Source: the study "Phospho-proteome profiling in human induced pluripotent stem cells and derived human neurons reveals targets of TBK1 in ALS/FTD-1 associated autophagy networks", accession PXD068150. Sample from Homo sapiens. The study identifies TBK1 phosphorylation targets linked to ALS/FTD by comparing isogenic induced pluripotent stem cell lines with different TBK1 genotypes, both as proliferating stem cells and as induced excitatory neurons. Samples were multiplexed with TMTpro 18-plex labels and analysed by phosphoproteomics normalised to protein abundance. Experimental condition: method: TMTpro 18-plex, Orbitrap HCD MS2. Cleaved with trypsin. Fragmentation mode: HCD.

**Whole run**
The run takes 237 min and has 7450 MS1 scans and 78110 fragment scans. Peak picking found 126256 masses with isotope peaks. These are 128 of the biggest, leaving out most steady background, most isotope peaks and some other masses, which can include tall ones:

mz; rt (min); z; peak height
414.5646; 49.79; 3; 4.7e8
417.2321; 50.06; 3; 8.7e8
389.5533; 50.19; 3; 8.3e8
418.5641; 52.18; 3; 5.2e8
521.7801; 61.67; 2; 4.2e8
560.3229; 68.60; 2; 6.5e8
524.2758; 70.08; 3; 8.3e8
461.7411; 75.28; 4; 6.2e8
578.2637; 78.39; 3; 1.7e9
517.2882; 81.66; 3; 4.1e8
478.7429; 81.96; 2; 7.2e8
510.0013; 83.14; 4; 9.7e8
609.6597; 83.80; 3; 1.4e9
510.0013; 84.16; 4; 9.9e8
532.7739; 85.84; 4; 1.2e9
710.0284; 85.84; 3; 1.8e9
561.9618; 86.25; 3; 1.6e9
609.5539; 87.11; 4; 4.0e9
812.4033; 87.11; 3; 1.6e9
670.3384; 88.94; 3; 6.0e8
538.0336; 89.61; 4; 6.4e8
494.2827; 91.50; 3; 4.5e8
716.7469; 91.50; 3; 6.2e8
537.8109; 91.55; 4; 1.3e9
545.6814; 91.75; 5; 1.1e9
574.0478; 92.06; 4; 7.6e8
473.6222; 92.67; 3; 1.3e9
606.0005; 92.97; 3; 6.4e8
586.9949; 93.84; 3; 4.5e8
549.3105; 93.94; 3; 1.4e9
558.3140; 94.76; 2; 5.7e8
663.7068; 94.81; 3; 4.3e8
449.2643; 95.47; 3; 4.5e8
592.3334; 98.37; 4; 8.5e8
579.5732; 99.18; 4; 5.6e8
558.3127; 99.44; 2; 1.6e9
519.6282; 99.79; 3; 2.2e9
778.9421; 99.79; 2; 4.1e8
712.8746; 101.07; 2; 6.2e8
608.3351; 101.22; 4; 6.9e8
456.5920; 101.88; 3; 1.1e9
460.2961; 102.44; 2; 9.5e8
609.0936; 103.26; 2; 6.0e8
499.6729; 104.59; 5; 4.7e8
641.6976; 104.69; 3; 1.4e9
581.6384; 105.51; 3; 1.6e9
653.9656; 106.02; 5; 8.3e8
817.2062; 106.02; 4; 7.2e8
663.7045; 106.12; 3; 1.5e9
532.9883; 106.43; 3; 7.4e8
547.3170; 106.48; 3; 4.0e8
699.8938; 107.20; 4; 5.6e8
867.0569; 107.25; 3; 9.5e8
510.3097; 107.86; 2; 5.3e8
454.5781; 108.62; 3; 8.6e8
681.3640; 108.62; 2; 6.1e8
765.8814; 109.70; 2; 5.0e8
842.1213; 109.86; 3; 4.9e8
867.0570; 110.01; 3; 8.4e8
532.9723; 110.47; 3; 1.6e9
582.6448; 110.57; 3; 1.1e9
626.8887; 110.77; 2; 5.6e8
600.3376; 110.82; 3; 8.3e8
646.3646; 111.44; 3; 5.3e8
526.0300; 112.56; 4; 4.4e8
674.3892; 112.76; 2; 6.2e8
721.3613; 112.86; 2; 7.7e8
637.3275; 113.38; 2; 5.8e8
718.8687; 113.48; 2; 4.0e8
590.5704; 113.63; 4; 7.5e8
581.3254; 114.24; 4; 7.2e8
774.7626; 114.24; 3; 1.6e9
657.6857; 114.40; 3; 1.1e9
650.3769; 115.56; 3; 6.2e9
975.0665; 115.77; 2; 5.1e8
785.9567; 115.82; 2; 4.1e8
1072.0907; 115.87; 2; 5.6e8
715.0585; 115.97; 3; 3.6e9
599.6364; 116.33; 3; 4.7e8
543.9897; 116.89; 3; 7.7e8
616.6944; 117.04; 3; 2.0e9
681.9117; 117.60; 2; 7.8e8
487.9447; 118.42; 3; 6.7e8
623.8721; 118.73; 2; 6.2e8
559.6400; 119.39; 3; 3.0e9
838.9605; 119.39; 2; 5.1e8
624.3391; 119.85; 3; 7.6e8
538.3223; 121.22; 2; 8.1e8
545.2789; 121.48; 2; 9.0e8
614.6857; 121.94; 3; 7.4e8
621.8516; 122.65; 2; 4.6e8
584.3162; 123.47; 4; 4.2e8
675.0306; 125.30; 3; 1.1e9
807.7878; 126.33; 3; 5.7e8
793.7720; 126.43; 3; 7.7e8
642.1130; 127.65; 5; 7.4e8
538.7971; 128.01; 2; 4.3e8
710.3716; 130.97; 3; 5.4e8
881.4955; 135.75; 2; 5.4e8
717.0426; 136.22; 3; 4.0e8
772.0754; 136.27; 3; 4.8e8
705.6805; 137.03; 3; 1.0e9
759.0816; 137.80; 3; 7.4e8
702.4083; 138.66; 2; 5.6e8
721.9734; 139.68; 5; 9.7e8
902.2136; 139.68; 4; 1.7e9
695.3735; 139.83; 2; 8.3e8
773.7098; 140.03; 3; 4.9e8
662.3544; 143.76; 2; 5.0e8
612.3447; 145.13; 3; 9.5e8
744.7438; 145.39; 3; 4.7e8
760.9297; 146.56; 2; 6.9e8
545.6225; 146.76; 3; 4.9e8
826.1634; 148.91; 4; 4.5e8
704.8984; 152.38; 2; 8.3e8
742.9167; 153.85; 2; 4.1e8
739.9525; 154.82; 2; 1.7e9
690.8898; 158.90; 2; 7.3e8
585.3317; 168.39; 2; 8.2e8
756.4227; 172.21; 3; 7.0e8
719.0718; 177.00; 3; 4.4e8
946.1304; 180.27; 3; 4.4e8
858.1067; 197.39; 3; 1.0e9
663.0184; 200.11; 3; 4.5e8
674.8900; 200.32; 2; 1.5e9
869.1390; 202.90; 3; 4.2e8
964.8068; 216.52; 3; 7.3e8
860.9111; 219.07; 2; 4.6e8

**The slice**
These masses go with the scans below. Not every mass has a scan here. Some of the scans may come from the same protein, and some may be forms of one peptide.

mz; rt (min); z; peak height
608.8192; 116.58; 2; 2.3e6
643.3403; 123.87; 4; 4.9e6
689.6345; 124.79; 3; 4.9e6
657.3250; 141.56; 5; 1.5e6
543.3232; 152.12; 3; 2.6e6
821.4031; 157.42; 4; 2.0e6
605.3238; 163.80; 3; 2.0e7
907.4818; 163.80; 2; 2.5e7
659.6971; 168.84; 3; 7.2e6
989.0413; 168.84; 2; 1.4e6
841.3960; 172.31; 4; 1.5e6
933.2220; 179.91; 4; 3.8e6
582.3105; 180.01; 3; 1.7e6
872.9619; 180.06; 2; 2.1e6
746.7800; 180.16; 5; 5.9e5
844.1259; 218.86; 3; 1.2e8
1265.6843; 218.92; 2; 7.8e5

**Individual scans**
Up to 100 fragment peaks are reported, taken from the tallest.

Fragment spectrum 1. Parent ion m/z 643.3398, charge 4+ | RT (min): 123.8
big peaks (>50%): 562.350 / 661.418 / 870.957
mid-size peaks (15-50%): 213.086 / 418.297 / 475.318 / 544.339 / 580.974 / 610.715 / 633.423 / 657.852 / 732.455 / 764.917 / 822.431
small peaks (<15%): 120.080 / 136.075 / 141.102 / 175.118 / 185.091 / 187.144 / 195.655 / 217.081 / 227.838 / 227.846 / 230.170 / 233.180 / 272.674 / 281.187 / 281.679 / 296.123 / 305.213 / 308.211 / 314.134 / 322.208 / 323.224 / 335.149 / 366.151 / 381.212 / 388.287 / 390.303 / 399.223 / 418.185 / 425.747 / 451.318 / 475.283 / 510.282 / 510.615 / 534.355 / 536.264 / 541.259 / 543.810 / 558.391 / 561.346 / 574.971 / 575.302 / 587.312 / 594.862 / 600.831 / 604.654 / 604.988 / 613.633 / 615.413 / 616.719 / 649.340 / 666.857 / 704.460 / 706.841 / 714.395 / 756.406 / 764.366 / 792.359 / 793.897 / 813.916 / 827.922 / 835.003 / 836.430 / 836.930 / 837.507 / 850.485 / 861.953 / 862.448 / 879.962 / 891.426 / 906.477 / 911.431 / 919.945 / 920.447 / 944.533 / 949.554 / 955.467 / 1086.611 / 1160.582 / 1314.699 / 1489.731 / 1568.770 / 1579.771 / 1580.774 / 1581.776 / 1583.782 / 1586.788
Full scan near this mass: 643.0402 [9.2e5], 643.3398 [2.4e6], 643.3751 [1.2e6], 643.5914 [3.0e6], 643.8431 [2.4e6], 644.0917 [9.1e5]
Peak assignments: y1 at 175.118; int PD-CO at 185.091; int PD at 213.086; int DT at 217.081; int PDT-H2O at 296.123; cleaved tag at 305.213; int PDT at 314.134; y2 at 335.149; int NNH at 366.151; a1 at 390.303; y3-H3PO4 at 418.185; b1 at 418.297; y4-H3PO4++ at 425.747; y5-H3PO4++ at 475.283; b2 at 475.318; a3 at 534.355; int PDTIN at 541.259; y6-H3PO4++ at 543.810; b3-H2O at 544.339; b3 at 562.350; y7-H3PO4++ at 600.831; y12+++ at 613.633; a4 at 633.423; y8-H3PO4++ at 657.852; b4 at 661.418; a5 at 704.460; y8++ at 706.841; y9-H3PO4++ at 714.395; b5 at 732.455; y10-H3PO4++ at 764.917; y11-H3PO4++ at 822.431; y4-H3PO4 at 850.485; y12-H3PO4++ at 870.957; y13-H3PO4++ at 906.477; y12-NH3++ at 911.431; y12++ at 919.945; y12++ isotope at 920.447; b7 at 944.533; y5-H3PO4 at 949.554; y13++ at 955.467; y6-H3PO4 at 1086.611; y8-H3PO4 at 1314.699
Sequence: [TMTpro]-IGSVAPDTINNHVK[TMTpro]T[Phospho]C[Carbamidomethyl]R
Estimated probability: 0.99
Protein: Nuclear receptor-binding protein (NRBP1, Q9UHY1)

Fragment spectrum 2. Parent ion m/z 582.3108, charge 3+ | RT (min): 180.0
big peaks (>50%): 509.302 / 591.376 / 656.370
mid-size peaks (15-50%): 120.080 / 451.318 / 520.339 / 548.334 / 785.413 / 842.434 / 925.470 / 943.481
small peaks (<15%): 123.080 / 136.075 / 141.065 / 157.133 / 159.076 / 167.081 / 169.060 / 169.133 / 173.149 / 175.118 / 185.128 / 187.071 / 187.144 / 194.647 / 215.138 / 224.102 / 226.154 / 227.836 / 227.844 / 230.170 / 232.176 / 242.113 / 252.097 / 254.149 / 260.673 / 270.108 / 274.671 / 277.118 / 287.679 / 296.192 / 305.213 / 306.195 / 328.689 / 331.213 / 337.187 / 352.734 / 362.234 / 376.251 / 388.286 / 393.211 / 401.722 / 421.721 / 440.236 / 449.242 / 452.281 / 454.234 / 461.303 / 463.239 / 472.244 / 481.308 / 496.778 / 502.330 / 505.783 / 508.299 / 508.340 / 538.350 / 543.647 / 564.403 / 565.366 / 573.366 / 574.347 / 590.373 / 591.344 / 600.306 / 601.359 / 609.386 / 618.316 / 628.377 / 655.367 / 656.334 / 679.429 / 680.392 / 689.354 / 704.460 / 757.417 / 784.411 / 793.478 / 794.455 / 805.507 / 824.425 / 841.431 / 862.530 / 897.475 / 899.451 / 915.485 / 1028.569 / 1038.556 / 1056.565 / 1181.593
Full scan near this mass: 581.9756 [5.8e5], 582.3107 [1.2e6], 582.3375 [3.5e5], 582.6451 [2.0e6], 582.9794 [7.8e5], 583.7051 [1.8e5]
Peak assignments: imm F at 120.080; int GT-H2O at 141.065; int IA-CO at 157.133; int GT at 159.076; int EG-H2O at 169.060; int IA at 185.128; int EG at 187.071; int TI-CO at 187.144; int TI at 215.138; y2-H3PO4++ at 260.673; int FE at 277.118; y3-H3PO4++ at 296.192; cleaved tag at 305.213; y4-H3PO4++ at 352.734; b1 at 362.234; y4-NH3++ at 393.211; y4++ at 401.722; y1 at 451.318; y6-NH3++ at 472.244; a2 at 481.308; b2 at 509.302; y2-H3PO4 at 520.339; y3-H3PO4 at 591.376; y2-H2O at 600.306; y2 at 618.316; a3 at 628.377; b3 at 656.370; y3 at 689.354; y4-H3PO4 at 704.460; a4 at 757.417; b4 at 785.413; y5-H3PO4 at 805.507; b5-H2O at 824.425; b5 at 842.434; y6-H3PO4 at 862.530; a6 at 915.485; b6-H2O at 925.470; b6 at 943.481; a7 at 1028.569; b7-H2O at 1038.556; b7 at 1056.565
Sequence: [TMTpro]-GFFEGTIAS[Phospho]K[TMTpro]
Estimated probability: 0.99
Protein: Coatomer subunit alpha (COPA, P53621)

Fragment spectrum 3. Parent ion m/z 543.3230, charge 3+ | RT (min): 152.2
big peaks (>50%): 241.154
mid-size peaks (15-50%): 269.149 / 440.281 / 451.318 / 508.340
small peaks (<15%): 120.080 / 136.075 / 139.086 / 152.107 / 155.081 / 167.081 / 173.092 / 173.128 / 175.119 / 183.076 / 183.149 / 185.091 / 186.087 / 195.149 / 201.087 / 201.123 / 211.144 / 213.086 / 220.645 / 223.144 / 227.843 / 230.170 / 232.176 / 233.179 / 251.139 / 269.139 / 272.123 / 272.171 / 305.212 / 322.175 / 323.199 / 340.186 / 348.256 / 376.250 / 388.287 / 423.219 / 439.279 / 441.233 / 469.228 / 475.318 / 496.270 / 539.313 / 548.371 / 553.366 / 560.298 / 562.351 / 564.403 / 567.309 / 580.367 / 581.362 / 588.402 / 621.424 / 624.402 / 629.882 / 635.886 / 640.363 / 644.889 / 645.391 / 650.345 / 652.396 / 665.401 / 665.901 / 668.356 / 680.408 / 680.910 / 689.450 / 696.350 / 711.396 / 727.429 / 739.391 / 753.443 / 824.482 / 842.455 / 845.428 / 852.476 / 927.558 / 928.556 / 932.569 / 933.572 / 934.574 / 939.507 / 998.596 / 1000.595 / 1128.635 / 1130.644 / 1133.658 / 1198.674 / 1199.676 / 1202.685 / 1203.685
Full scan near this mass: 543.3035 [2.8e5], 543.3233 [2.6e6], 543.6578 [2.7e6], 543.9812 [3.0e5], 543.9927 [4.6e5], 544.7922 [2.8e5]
Peak assignments: imm F at 120.080; cleaved tag at 305.212; a1 at 348.256; b1 at 376.250; y1 at 451.318; b2 at 475.318; y2-H2O at 562.351; b3 at 588.402; b4 at 689.450; y3 at 727.429; y4 at 842.455; y5 at 939.507
Sequence: [TMTpro]-AVITPDFEK[TMTpro]
Estimated probability: 0.90
Protein: Deoxynucleotidyltransferase terminal-interacting protein 2 (DNTTIP2, Q5QJE6)

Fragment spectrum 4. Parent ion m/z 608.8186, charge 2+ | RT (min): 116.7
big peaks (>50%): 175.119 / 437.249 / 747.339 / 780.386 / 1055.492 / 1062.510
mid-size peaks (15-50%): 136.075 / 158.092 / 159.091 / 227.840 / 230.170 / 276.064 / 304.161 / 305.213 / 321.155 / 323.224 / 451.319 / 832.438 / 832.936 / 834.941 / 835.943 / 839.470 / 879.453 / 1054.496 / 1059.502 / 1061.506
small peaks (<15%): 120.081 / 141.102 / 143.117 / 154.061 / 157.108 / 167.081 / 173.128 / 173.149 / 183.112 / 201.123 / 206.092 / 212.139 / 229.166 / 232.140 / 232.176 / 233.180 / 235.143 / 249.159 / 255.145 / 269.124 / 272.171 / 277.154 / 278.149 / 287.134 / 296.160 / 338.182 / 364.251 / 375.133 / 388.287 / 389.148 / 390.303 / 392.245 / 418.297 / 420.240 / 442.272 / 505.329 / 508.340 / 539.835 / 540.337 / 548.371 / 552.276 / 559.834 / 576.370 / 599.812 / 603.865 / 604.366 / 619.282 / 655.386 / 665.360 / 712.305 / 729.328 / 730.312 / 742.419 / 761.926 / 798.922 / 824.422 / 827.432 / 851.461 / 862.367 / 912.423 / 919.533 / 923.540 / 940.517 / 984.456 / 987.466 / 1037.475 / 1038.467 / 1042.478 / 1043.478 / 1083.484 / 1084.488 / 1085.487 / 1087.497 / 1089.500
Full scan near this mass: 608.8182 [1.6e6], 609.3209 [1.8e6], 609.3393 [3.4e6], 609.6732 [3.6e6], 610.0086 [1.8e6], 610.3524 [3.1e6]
Peak assignments: imm Y at 136.075; y1-H2O at 157.108; y1-NH3 at 158.092; y1 at 175.119; cleaved tag at 305.213; y2-NH3 at 321.155; y2 at 338.182; a1 at 364.251; int C[Carbamidomethyl]DV at 375.133; int LC[Carbamidomethyl]D at 389.148; b1 at 392.245; y3 at 437.249; b2 at 505.329; y4 at 552.276; prec-H2O++ at 599.812; b3 at 665.360; y5 at 712.305; b4 at 780.386; a5 at 851.461; b5 at 879.453
Sequence: [TMTpro]-SLC[Carbamidomethyl]DVYR
Estimated probability: 0.99
Protein: Dimethyladenosine transferase 1, mitochondrial (TFB1M, Q8WVM0)

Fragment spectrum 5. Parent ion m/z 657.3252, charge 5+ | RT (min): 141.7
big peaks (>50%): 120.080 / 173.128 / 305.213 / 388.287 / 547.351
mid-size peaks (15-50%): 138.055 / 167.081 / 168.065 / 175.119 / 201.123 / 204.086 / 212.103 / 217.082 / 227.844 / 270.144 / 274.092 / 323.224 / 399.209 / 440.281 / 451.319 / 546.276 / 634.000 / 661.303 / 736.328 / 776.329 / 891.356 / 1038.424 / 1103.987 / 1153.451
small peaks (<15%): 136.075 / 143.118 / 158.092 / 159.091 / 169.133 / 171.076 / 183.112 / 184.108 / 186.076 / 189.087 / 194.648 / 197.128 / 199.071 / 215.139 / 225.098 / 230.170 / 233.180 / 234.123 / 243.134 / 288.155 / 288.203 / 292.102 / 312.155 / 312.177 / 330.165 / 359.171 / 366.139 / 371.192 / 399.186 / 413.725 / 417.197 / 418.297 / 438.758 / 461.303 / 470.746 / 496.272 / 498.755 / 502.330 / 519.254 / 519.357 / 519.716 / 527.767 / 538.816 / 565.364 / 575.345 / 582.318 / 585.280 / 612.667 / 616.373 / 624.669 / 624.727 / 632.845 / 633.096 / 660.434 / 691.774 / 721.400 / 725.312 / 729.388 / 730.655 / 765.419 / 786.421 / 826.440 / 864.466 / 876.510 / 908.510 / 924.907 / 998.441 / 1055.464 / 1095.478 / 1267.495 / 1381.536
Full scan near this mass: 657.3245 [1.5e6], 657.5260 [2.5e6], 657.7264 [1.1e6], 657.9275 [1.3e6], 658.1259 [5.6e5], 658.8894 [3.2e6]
Peak assignments: imm F at 120.080; imm Y at 136.075; y1-NH3 at 158.092; y1 at 175.119; cleaved tag at 305.213; int LSE-H2O at 312.155; y2 at 312.177; int LSE at 330.165; int PNF at 359.171; y3 at 399.209; y8++ at 519.716; y4 at 546.276; int INK[TMTpro] at 660.434; y5 at 661.303; b4 at 721.400; y6 at 776.329; y7 at 891.356; y8 at 1038.424; y9 at 1153.451; y10 at 1267.495; y11 at 1381.536
Sequence: [TMTpro]-SLSEINK[TMTpro]PNFYNNDFDDDFSHR
Estimated probability: 0.98
Protein: Deoxynucleotidyltransferase terminal-interacting protein 2 (DNTTIP2, Q5QJE6)

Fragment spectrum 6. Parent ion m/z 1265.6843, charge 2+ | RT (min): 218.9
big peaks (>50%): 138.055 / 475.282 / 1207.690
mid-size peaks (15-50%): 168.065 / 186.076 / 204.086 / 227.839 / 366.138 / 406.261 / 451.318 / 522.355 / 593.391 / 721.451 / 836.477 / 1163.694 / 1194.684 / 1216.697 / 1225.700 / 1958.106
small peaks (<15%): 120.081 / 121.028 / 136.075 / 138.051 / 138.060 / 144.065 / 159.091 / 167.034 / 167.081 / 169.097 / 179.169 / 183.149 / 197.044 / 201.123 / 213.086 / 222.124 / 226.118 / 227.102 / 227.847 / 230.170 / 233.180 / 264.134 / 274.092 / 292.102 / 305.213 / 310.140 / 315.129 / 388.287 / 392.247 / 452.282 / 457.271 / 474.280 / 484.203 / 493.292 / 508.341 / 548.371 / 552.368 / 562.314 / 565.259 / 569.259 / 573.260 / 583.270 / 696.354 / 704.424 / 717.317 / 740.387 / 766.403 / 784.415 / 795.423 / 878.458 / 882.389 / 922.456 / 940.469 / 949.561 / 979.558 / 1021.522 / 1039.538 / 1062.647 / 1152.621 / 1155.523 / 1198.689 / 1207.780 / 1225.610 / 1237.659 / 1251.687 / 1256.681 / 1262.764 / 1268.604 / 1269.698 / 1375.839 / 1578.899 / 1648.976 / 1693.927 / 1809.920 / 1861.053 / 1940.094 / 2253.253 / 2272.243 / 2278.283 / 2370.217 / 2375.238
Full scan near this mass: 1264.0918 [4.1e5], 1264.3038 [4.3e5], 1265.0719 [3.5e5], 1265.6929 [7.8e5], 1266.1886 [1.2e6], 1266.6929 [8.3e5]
Peak assignments: cleaved tag at 305.213; int PPD at 310.140; int DQA at 315.129; b1 at 406.261; y1 at 451.318; b2-H3PO4 at 475.282; int PPDSS at 484.203; y2 at 522.355; b2 at 573.260; int PPDSSV at 583.270; y3 at 593.391; y4-NH3 at 704.424; y4 at 721.451; b5-H3PO4 at 784.415; y5 at 836.477; b5 at 882.389; y6 at 949.561; y16++ at 979.558; y7 at 1062.647; b8 at 1155.523; y8 at 1163.694; prec-H3PO4++ at 1216.697; prec-H2O++ at 1256.681; y9 at 1262.764; b9 at 1268.604; b10-H3PO4 at 1269.698; y10 at 1375.839; y13 at 1648.976; b14 at 1809.920; y15 at 1861.053; y16-H2O at 1940.094; y16 at 1958.106
Sequence: [TMTpro]-TS[Phospho]PPDSSVIVTLLDQAAK[TMTpro]
Estimated probability: 0.99
Protein: NAD-dependent protein deacetylase sirtuin-1 (SIRT1, Q96EB6)

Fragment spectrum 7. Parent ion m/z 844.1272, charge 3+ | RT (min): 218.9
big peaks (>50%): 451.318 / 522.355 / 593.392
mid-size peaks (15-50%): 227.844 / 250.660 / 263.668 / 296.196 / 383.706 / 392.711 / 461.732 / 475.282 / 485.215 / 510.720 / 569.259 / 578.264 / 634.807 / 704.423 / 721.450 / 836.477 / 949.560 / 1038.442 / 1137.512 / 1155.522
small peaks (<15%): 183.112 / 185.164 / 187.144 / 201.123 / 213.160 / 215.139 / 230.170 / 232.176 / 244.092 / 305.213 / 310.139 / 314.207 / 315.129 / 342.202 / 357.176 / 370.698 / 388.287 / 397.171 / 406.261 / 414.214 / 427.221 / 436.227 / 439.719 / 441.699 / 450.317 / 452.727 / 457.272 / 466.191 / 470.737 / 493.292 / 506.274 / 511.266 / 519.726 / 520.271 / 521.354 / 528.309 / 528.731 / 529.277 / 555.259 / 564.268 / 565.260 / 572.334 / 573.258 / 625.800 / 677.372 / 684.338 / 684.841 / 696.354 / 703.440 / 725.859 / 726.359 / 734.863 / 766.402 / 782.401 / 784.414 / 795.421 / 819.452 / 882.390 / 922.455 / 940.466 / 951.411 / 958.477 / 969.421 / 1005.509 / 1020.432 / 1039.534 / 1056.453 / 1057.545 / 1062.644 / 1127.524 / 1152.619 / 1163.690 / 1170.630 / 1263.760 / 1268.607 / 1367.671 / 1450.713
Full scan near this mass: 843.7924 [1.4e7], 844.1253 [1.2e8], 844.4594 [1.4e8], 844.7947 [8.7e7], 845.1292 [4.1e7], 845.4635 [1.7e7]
The same neutral mass as scan 6, in a different charge state and at about the same time. Recurring here: scan 6's y1, y2, y3, y4, y5, y6, y7 and y8.
Peak assignments: int VT-H2O at 183.112; int VI-CO at 185.164; int TL-CO at 187.144; int VT at 201.123; int VI at 213.160; int TL at 215.139; int DQ at 244.092; int IVT-H2O at 296.196; cleaved tag at 305.213; int PPD at 310.139; int IVT at 314.207; int DQA at 315.129; int LLD at 342.202; int LDQ at 357.176; int PPDS at 397.171; b1 at 406.261; y1 at 451.318; y6++ at 475.282; y2 at 522.355; b3-H3PO4 at 572.334; b2 at 573.258; y3 at 593.392; y4-H2O at 703.440; y4-NH3 at 704.423; y4 at 721.450; b5-H3PO4 at 784.414; y5-NH3 at 819.452; y5 at 836.477; b5 at 882.390; y6 at 949.560; b6-H2O at 951.411; b7-H3PO4 at 958.477; b6 at 969.421; b7-H2O at 1038.442; b7 at 1056.453; b8-H3PO4 at 1057.545; y7 at 1062.644; a8 at 1127.524; b8-H2O at 1137.512; b8 at 1155.522; y8 at 1163.690; b9-H3PO4 at 1170.630; b9 at 1268.607; b10 at 1367.671; b11-H2O at 1450.713
Sequence: [TMTpro]-TS[Phospho]PPDSSVIVTLLDQAAK[TMTpro]
Estimated probability: 0.99
Protein: NAD-dependent protein deacetylase sirtuin-1 (SIRT1, Q96EB6)

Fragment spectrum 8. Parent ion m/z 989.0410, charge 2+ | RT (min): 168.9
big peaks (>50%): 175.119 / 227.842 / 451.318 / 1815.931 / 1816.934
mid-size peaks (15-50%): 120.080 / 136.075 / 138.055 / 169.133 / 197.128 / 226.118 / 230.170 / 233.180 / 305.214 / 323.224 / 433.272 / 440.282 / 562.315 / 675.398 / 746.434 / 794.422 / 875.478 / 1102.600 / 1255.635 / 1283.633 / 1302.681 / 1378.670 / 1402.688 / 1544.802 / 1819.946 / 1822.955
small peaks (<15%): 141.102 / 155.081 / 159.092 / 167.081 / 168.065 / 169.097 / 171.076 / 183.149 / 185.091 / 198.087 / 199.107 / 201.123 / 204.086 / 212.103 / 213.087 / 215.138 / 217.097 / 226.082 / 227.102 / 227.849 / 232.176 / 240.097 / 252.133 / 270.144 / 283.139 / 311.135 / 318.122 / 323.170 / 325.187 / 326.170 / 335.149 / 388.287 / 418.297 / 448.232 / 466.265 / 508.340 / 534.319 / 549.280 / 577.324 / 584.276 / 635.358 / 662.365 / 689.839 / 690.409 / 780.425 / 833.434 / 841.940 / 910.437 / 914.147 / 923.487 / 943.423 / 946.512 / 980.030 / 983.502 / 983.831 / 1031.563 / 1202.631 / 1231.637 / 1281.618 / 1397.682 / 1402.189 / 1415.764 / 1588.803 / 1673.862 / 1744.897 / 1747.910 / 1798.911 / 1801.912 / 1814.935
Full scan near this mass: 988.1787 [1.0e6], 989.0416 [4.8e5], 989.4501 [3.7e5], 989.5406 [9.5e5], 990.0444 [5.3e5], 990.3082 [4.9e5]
Peak assignments: y1 at 175.119; cleaved tag at 305.214; y2-NH3 at 318.122; y2 at 335.149; b1 at 433.272; y3 at 448.232; a2 at 534.319; y4 at 549.280; b2 at 562.315; y5 at 662.365; b3 at 675.398; b4 at 746.434; b5 at 875.478; b6 at 946.512; prec-H2O++ at 980.030; y8 at 1031.563; y9 at 1102.600; b8 at 1202.631; y10 at 1231.637; y11 at 1302.681; y12 at 1415.764; y13 at 1544.802
Sequence: [TMTpro]-QEIAEAQQLITIC[Carbamidomethyl]R
Estimated probability: 0.99
Protein: Coatomer subunit alpha (COPA, P53621)

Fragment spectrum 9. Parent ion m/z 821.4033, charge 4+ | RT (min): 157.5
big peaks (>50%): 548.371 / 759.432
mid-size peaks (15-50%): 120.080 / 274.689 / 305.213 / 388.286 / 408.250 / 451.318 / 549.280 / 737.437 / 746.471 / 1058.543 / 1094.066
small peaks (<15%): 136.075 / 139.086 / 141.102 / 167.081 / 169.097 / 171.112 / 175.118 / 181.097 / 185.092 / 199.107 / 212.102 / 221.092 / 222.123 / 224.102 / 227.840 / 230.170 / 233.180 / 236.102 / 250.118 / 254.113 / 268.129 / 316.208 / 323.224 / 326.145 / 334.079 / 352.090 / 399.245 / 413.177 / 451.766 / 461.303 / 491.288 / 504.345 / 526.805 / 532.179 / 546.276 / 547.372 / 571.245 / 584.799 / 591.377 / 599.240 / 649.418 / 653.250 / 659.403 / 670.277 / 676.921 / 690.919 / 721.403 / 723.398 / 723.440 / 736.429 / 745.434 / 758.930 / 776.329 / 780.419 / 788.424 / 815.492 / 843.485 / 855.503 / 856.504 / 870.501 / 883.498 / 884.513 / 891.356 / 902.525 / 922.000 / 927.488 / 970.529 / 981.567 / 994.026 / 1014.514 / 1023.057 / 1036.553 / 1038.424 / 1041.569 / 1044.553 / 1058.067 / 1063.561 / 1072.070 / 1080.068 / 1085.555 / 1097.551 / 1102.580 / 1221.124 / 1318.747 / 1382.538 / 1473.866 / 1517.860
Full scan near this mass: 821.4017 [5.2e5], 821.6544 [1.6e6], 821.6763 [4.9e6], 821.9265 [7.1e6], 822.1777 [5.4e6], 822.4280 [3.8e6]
Same neutral mass as scan 5, at another charge, but 16 min later. The peaks in common include that scan's b4, y1, y4, y6, y7 and y8.
Peak assignments: imm F at 120.080; imm Y at 136.075; y1 at 175.118; cleaved tag at 305.213; y4 at 546.276; b7++ at 690.919; b4 at 721.403; y6 at 776.329; y7 at 891.356; y8 at 1038.424
Sequence: [TMTpro]-SLSEINK[TMTpro]PNFYNNDFDDDFSHR
Estimated probability: 0.90
Protein: Deoxynucleotidyltransferase terminal-interacting protein 2 (DNTTIP2, Q5QJE6)

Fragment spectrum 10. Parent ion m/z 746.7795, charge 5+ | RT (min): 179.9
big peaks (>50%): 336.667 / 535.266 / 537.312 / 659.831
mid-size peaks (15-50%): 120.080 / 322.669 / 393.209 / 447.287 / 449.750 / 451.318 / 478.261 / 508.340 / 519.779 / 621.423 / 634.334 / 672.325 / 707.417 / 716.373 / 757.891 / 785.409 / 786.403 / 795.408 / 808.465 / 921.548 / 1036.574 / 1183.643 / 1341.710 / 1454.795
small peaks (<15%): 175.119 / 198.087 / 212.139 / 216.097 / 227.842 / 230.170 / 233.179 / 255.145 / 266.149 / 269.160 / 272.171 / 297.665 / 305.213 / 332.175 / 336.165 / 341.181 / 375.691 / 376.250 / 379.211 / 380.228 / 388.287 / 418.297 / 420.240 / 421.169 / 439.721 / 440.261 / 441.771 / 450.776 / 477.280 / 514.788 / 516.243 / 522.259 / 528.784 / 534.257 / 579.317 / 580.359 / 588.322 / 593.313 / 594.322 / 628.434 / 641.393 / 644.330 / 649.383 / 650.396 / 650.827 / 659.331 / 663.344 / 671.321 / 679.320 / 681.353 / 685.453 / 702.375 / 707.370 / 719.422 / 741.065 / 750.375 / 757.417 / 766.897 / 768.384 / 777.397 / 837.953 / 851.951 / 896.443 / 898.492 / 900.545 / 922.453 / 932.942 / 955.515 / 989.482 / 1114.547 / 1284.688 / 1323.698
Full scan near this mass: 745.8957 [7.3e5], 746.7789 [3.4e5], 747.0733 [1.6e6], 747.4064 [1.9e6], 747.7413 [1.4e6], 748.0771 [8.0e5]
Peak assignments: imm F at 120.080; cleaved tag at 305.213; b1 at 376.250; b2 at 447.287; y1 at 451.318; y2 at 508.340; b3 at 594.322; y3 at 621.423; b4-H2O at 663.344; b4 at 681.353; b5-H2O at 750.375; b5 at 768.384; b6 at 896.443; b8 at 1114.547
Sequence: [TMTpro]-AAM[Oxidation]SSQFANEDTESQK[TMTpro]FLT[Phospho]NGFLGK[TMTpro]
Estimated probability: 0.55
Also possible: [TMTpro]-AAM[Oxidation]SSQFANEDTES[Phospho]QK[TMTpro]FLTNGFLGK[TMTpro] (confidence 0.20); [TMTpro]-AAM[Oxidation]SSQFANEDT[Phospho]ESQK[TMTpro]FLTNGFLGK[TMTpro] (confidence 0.15)
Protein: Sodium-coupled neutral amino acid transporter 4 (SLC38A4, Q969I6)

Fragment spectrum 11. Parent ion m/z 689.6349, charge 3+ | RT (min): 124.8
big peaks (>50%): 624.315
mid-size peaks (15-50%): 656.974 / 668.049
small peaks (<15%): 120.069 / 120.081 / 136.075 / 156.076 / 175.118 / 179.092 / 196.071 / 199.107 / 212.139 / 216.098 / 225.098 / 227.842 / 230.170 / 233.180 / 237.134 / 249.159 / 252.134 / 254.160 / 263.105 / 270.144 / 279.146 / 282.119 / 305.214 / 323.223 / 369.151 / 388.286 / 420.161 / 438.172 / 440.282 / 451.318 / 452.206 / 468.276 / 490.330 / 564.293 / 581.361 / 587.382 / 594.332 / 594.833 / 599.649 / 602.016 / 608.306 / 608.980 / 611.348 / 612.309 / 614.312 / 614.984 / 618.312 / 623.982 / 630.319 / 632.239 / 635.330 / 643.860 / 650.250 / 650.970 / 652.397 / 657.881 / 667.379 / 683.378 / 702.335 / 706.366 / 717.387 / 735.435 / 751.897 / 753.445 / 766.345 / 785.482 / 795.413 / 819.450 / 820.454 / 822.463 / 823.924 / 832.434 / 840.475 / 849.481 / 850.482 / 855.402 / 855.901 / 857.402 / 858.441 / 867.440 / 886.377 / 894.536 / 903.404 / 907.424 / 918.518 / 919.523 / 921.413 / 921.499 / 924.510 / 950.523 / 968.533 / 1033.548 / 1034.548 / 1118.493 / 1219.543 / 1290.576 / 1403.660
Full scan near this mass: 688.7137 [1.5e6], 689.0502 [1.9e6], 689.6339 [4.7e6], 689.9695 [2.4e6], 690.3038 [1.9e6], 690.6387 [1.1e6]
Peak assignments: imm Y at 136.075; y1 at 156.076; y2-H3PO4 at 225.098; y3-H3PO4 at 282.119; cleaved tag at 305.214; y4-H3PO4 at 369.151; a1 at 440.282; b1 at 468.276; b2 at 581.361; b8++ at 611.348; b3 at 652.397; prec-H3PO4+++ at 656.974; b10++ at 717.387; b4-H2O at 735.435; b11-H3PO4++ at 751.897; b4 at 753.445; b12-H3PO4++ at 795.413; b5-H2O at 822.463; b13-H3PO4++ at 823.924; b5 at 840.475; b14-H3PO4++ at 907.424; b6-H2O at 950.523; b6 at 968.533
Sequence: [TMTpro]-YLATSQPRPDS[Phospho]SGS[Phospho]H
Estimated probability: 0.95
Protein: Protein tweety homolog 3 (TTYH3, Q9C0H2)

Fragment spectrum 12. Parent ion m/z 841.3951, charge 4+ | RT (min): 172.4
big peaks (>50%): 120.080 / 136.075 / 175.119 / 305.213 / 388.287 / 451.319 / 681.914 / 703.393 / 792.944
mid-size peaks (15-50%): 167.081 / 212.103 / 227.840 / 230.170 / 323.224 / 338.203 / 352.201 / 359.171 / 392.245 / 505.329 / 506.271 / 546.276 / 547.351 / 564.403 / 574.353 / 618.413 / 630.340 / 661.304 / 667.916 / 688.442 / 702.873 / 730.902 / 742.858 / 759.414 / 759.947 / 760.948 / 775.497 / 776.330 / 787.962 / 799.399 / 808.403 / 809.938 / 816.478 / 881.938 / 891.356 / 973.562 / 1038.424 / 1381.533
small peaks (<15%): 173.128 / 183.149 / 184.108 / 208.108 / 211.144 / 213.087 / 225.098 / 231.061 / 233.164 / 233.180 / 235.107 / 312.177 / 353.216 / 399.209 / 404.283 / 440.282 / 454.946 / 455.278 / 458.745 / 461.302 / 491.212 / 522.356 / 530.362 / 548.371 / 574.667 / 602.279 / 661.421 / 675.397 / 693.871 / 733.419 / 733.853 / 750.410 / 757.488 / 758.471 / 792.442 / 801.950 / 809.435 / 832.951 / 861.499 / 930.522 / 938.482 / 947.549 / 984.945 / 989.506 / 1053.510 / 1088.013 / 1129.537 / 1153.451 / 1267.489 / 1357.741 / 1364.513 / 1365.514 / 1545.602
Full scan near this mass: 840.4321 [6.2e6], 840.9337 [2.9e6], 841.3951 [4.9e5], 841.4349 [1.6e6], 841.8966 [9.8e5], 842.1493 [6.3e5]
Against scan 5, the neutral mass is about 79.96 Da heavier. Recurring here: that scan's y4, y5, y6, y7, y8, y9, y10 and y11.
Peak assignments: imm F at 120.080; imm Y at 136.075; y1 at 175.119; cleaved tag at 305.213; y2 at 312.177; int PNF at 359.171; b1 at 392.245; y3 at 399.209; b2 at 505.329; y4 at 546.276; b3-H3PO4 at 574.353; y5 at 661.304; b7-H3PO4++ at 681.914; b4-H3PO4 at 703.393; b7++ at 730.902; int INK[TMTpro]P at 757.488; y6 at 776.330; b5-H3PO4 at 816.478; y7 at 891.356; b6-H3PO4 at 930.522; y8 at 1038.424; y9 at 1153.451; y10 at 1267.489; y11-NH3 at 1364.513; y11-NH3 isotope at 1365.514; y11 at 1381.533
Sequence: [TMTpro]-SLS[Phospho]EINK[TMTpro]PNFYNNDFDDDFSHR
Estimated probability: 0.99
Protein: Deoxynucleotidyltransferase terminal-interacting protein 2 (DNTTIP2, Q5QJE6)

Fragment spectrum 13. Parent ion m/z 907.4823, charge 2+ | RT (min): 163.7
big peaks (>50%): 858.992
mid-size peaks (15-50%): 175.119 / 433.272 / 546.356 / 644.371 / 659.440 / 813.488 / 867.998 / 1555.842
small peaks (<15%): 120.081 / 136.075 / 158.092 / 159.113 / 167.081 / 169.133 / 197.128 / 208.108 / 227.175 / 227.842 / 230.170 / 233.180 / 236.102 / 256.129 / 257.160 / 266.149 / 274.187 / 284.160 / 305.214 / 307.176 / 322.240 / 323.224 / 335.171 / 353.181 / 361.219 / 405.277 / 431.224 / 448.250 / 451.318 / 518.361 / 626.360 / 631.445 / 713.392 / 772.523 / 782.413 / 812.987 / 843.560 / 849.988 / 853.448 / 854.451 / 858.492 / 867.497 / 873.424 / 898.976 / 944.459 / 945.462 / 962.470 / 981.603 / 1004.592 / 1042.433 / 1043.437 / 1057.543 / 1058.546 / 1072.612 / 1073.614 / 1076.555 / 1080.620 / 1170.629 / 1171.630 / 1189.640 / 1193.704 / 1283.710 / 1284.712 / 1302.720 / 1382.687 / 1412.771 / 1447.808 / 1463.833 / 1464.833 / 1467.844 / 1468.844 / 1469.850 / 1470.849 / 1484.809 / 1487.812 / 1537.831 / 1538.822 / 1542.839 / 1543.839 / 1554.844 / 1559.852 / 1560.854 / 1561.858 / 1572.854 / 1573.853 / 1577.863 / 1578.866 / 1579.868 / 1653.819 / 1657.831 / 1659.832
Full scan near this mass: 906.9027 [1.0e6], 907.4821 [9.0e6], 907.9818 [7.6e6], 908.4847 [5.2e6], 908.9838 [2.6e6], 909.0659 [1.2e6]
Peak assignments: y1-NH3 at 158.092; y1 at 175.119; y2-NH3 at 257.160; int PVS-H2O at 266.149; y2 at 274.187; int PVS at 284.160; cleaved tag at 305.214; y3 at 361.219; a1 at 405.277; y4-NH3 at 431.224; b1 at 433.272; y4 at 448.250; a2 at 518.361; b2 at 546.356; y6-H2O at 626.360; a3 at 631.445; y6 at 644.371; b3 at 659.440; y7-H3PO4 at 713.392; b4 at 772.523; b5 at 843.560; prec-H3PO4++ at 858.492; y8-H3PO4 at 873.424; y9-H3PO4 at 944.459; y9-H3PO4 isotope at 945.462; y9 at 1042.433; y9 isotope at 1043.437; y10-H3PO4 at 1057.543; y10-H3PO4 isotope at 1058.546; b7-H3PO4 at 1072.612; y11-H3PO4 at 1170.629; y12-H3PO4 at 1283.710
Sequence: [TMTpro]-QILIAC[Carbamidomethyl]S[Phospho]PVSSVR
Estimated probability: 0.99
Protein: Deoxynucleotidyltransferase terminal-interacting protein 2 (DNTTIP2, Q5QJE6)

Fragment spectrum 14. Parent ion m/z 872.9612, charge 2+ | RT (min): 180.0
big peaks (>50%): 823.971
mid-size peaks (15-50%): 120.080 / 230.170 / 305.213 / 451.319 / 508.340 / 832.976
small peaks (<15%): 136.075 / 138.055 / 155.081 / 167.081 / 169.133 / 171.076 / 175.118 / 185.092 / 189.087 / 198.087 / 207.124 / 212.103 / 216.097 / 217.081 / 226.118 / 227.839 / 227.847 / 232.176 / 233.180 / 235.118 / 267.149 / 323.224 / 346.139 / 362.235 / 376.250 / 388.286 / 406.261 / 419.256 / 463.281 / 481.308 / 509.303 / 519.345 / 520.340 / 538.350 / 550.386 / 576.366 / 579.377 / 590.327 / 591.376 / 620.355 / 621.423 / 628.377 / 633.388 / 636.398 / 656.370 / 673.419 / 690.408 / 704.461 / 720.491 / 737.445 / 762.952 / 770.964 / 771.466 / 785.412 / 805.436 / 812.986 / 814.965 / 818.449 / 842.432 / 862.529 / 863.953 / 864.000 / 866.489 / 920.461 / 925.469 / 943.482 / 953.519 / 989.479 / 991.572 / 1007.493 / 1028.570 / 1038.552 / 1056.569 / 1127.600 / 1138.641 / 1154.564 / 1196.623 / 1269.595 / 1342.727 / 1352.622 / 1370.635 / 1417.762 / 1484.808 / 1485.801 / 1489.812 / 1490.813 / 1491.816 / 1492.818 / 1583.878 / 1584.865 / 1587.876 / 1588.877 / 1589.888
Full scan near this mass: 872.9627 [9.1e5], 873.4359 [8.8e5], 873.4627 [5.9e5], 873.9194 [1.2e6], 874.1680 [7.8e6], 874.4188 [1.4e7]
The same neutral mass as scan 2, in a different charge state and at about the same time. The peaks in common include scan 2's b1, b2, b3, b4, b5, b6, b7 and y1.
Peak assignments: imm F at 120.080; cleaved tag at 305.213; b1 at 362.235; y1 at 451.319; a2 at 481.308; b2 at 509.303; y2-H3PO4 at 520.340; y3-H3PO4 at 591.376; a3 at 628.377; b3 at 656.370; y4-H3PO4 at 704.461; b4 at 785.412; prec-H3PO4++ at 823.971; b5 at 842.432; y6-H3PO4 at 862.529; prec-H2O++ at 863.953; b6-H2O at 925.469; b6 at 943.482; y7-H3PO4 at 991.572; a7 at 1028.570; b7-H2O at 1038.552; b7 at 1056.569; b8 at 1127.600; y8-H3PO4 at 1138.641; b9-H3PO4 at 1196.623
Sequence: [TMTpro]-GFFEGTIAS[Phospho]K[TMTpro]
Estimated probability: 0.99
Protein: Coatomer subunit alpha (COPA, P53621)

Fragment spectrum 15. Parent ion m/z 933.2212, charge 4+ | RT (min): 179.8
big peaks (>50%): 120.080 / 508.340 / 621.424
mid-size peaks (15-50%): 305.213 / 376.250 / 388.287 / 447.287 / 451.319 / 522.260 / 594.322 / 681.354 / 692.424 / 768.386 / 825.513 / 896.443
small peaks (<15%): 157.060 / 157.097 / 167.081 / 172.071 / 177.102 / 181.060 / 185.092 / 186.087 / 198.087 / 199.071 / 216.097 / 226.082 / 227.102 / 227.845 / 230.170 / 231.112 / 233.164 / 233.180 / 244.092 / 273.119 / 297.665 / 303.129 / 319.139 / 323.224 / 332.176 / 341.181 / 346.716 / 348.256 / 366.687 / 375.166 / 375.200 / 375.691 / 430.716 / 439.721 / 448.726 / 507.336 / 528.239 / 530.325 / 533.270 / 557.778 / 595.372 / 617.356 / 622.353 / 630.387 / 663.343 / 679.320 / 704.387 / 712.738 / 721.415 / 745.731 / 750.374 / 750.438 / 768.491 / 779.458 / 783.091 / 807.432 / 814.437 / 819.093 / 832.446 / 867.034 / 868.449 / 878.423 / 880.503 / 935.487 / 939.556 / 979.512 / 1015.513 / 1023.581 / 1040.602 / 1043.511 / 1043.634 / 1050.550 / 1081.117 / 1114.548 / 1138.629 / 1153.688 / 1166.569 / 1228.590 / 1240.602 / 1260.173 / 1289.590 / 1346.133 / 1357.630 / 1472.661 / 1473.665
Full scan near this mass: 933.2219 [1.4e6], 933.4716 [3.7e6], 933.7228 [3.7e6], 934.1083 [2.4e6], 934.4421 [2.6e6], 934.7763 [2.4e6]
Peak assignments: imm F at 120.080; int NG at 172.071; int AN at 186.087; int SQ-H2O at 198.087; int SQ at 216.097; int NE-H2O at 226.082; int NE at 244.092; int TNG at 273.119; int SSQ at 303.129; cleaved tag at 305.213; int NGF at 319.139; a1 at 348.256; int GFLG at 375.200; b1 at 376.250; b2 at 447.287; y1 at 451.319; y2 at 508.340; b3-CH4SO at 530.325; b3 at 594.322; b4-CH4SO at 617.356; y3 at 621.424; b4-H2O at 663.343; b4 at 681.354; b5-CH4SO at 704.387; b5-H2O at 750.374; b5 at 768.386; y4 at 768.491; y5 at 825.513; b6-CH4SO at 832.446; y10++ at 867.034; a6 at 868.449; b6 at 896.443; y6 at 939.556; b7-CH4SO at 979.512; a7 at 1015.513; y7-NH3 at 1023.581; y7 at 1040.602; b7 at 1043.511; b8-CH4SO at 1050.550; b8 at 1114.548; y8 at 1153.688; b16-H3PO4++ at 1166.569; b9 at 1228.590; b10 at 1357.630; b11 at 1472.661; b11 isotope at 1473.665
Sequence: [TMTpro]-AAM[Oxidation]SSQFANEDTES[Phospho]QK[TMTpro]FLTNGFLGK[TMTpro]
Estimated probability: 0.55
Also possible: [TMTpro]-AAM[Oxidation]SSQFANEDT[Phospho]ESQK[TMTpro]FLTNGFLGK[TMTpro] (confidence 0.45)
Protein: Sodium-coupled neutral amino acid transporter 4 (SLC38A4, Q969I6)

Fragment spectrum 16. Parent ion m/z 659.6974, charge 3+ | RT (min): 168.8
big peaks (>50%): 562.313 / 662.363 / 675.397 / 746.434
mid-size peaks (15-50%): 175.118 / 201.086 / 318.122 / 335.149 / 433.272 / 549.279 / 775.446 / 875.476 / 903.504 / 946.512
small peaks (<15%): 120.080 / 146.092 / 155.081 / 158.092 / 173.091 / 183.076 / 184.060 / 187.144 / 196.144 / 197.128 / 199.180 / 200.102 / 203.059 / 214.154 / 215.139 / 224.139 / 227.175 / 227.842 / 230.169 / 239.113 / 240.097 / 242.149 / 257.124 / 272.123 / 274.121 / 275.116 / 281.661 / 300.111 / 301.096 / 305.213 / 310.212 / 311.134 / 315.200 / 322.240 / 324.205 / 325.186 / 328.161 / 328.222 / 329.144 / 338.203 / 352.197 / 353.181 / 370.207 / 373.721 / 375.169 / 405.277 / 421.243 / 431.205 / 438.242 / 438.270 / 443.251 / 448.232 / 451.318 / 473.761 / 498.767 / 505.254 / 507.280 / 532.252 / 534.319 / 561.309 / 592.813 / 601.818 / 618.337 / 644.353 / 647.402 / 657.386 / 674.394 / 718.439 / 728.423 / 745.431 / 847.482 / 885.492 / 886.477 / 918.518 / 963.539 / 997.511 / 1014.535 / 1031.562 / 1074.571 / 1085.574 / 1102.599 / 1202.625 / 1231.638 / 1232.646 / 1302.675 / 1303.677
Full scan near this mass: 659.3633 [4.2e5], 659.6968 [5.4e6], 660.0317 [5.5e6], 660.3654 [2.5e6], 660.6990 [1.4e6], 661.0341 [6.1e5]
The same neutral mass as scan 8, in a different charge state and at about the same time. Shared peaks include that scan's y2, y3, y4, y5, y8, y9, y10 and y11.
Peak assignments: y1-NH3 at 158.092; int AE-CO at 173.091; y1 at 175.118; int AE-H2O at 183.076; int IT-CO at 187.144; int IT-H2O at 197.128; int LI-CO at 199.180; int AQ at 200.102; int AE at 201.086; int QL-CO at 214.154; int IT at 215.139; int LI at 227.175; int QL at 242.149; int QQ at 257.124; int AEA at 272.123; int IC[Carbamidomethyl] at 274.121; cleaved tag at 305.213; int LIT-H2O at 310.212; int EAQ-H2O at 311.134; y2-NH3 at 318.122; int AQQ at 328.161; int LIT at 328.222; int EAQ at 329.144; y2 at 335.149; int QQL at 370.207; int TIC[Carbamidomethyl] at 375.169; a1 at 405.277; y3-NH3 at 431.205; b1 at 433.272; y7-H2O++ at 443.251; y3 at 448.232; y8-H2O++ at 507.280; y4-NH3 at 532.252; a2 at 534.319; y4 at 549.279; b2 at 562.313; y5-H2O at 644.353; a3 at 647.402; b3-H2O at 657.386; y5 at 662.363; b3 at 675.397; a4 at 718.439; b4-H2O at 728.423; b4 at 746.434; y6 at 775.446; a5 at 847.482; b5 at 875.476; y7-H2O at 885.492; y7-NH3 at 886.477; y7 at 903.504; a6 at 918.518; b6 at 946.512; y8-NH3 at 1014.535; y8 at 1031.562; b7 at 1074.571; y9-NH3 at 1085.574; y9 at 1102.599; b8 at 1202.625; y10 at 1231.638; y10 isotope at 1232.646; y11 at 1302.675; y11 isotope at 1303.677
Sequence: [TMTpro]-QEIAEAQQLITIC[Carbamidomethyl]R
Estimated probability: 0.99
Protein: Coatomer subunit alpha (COPA, P53621)

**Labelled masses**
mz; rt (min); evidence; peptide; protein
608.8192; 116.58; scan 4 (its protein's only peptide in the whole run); [TMTpro]-SLC[Carbamidomethyl]DVYR; TFB1M (rests on one peptide)
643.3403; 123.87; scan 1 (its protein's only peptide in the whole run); [TMTpro]-IGSVAPDTINNHVK[TMTpro]T[Phospho]C[Carbamidomethyl]R; NRBP1 (rests on one peptide)
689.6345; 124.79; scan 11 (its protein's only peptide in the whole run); [TMTpro]-YLATSQPRPDS[Phospho]SGS[Phospho]H; TTYH3 (rests on one peptide)
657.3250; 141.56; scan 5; [TMTpro]-SLSEINK[TMTpro]PNFYNNDFDDDFSHR; DNTTIP2
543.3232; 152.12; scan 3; [TMTpro]-AVITPDFEK[TMTpro]; DNTTIP2
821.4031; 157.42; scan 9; [TMTpro]-SLSEINK[TMTpro]PNFYNNDFDDDFSHR; DNTTIP2
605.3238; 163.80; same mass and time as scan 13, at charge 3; [TMTpro]-QILIAC[Carbamidomethyl]S[Phospho]PVSSVR; DNTTIP2
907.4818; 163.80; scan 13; [TMTpro]-QILIAC[Carbamidomethyl]S[Phospho]PVSSVR; DNTTIP2
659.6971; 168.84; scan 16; [TMTpro]-QEIAEAQQLITIC[Carbamidomethyl]R; COPA
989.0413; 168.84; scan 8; [TMTpro]-QEIAEAQQLITIC[Carbamidomethyl]R; COPA
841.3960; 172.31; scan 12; [TMTpro]-SLS[Phospho]EINK[TMTpro]PNFYNNDFDDDFSHR; DNTTIP2
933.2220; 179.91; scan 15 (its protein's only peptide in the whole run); [TMTpro]-AAM[Oxidation]SSQFANEDTES[Phospho]QK[TMTpro]FLTNGFLGK[TMTpro] (site uncertain); SLC38A4 (rests on one peptide)
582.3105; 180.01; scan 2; [TMTpro]-GFFEGTIAS[Phospho]K[TMTpro]; COPA
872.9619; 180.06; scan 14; [TMTpro]-GFFEGTIAS[Phospho]K[TMTpro]; COPA
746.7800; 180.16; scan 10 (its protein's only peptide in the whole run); [TMTpro]-AAM[Oxidation]SSQFANEDTESQK[TMTpro]FLT[Phospho]NGFLGK[TMTpro] (site uncertain); SLC38A4 (rests on one peptide)
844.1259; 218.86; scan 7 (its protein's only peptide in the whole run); [TMTpro]-TS[Phospho]PPDSSVIVTLLDQAAK[TMTpro]; SIRT1 (rests on one peptide)
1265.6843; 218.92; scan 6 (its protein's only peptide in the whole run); [TMTpro]-TS[Phospho]PPDSSVIVTLLDQAAK[TMTpro]; SIRT1 (rests on one peptide)

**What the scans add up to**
- Scans 2, 8, 14 and 16: 2 peptides of Coatomer subunit alpha (COPA, P53621). These scans cover residues 816-825 and 1045-1058 of its 1224 residues.
- Scans 3, 5, 9, 12 and 13: 3 peptides of Deoxynucleotidyltransferase terminal-interacting protein 2 (DNTTIP2, Q5QJE6). These scans cover residues 111-123, 251-272 and 607-615 of its 756 residues.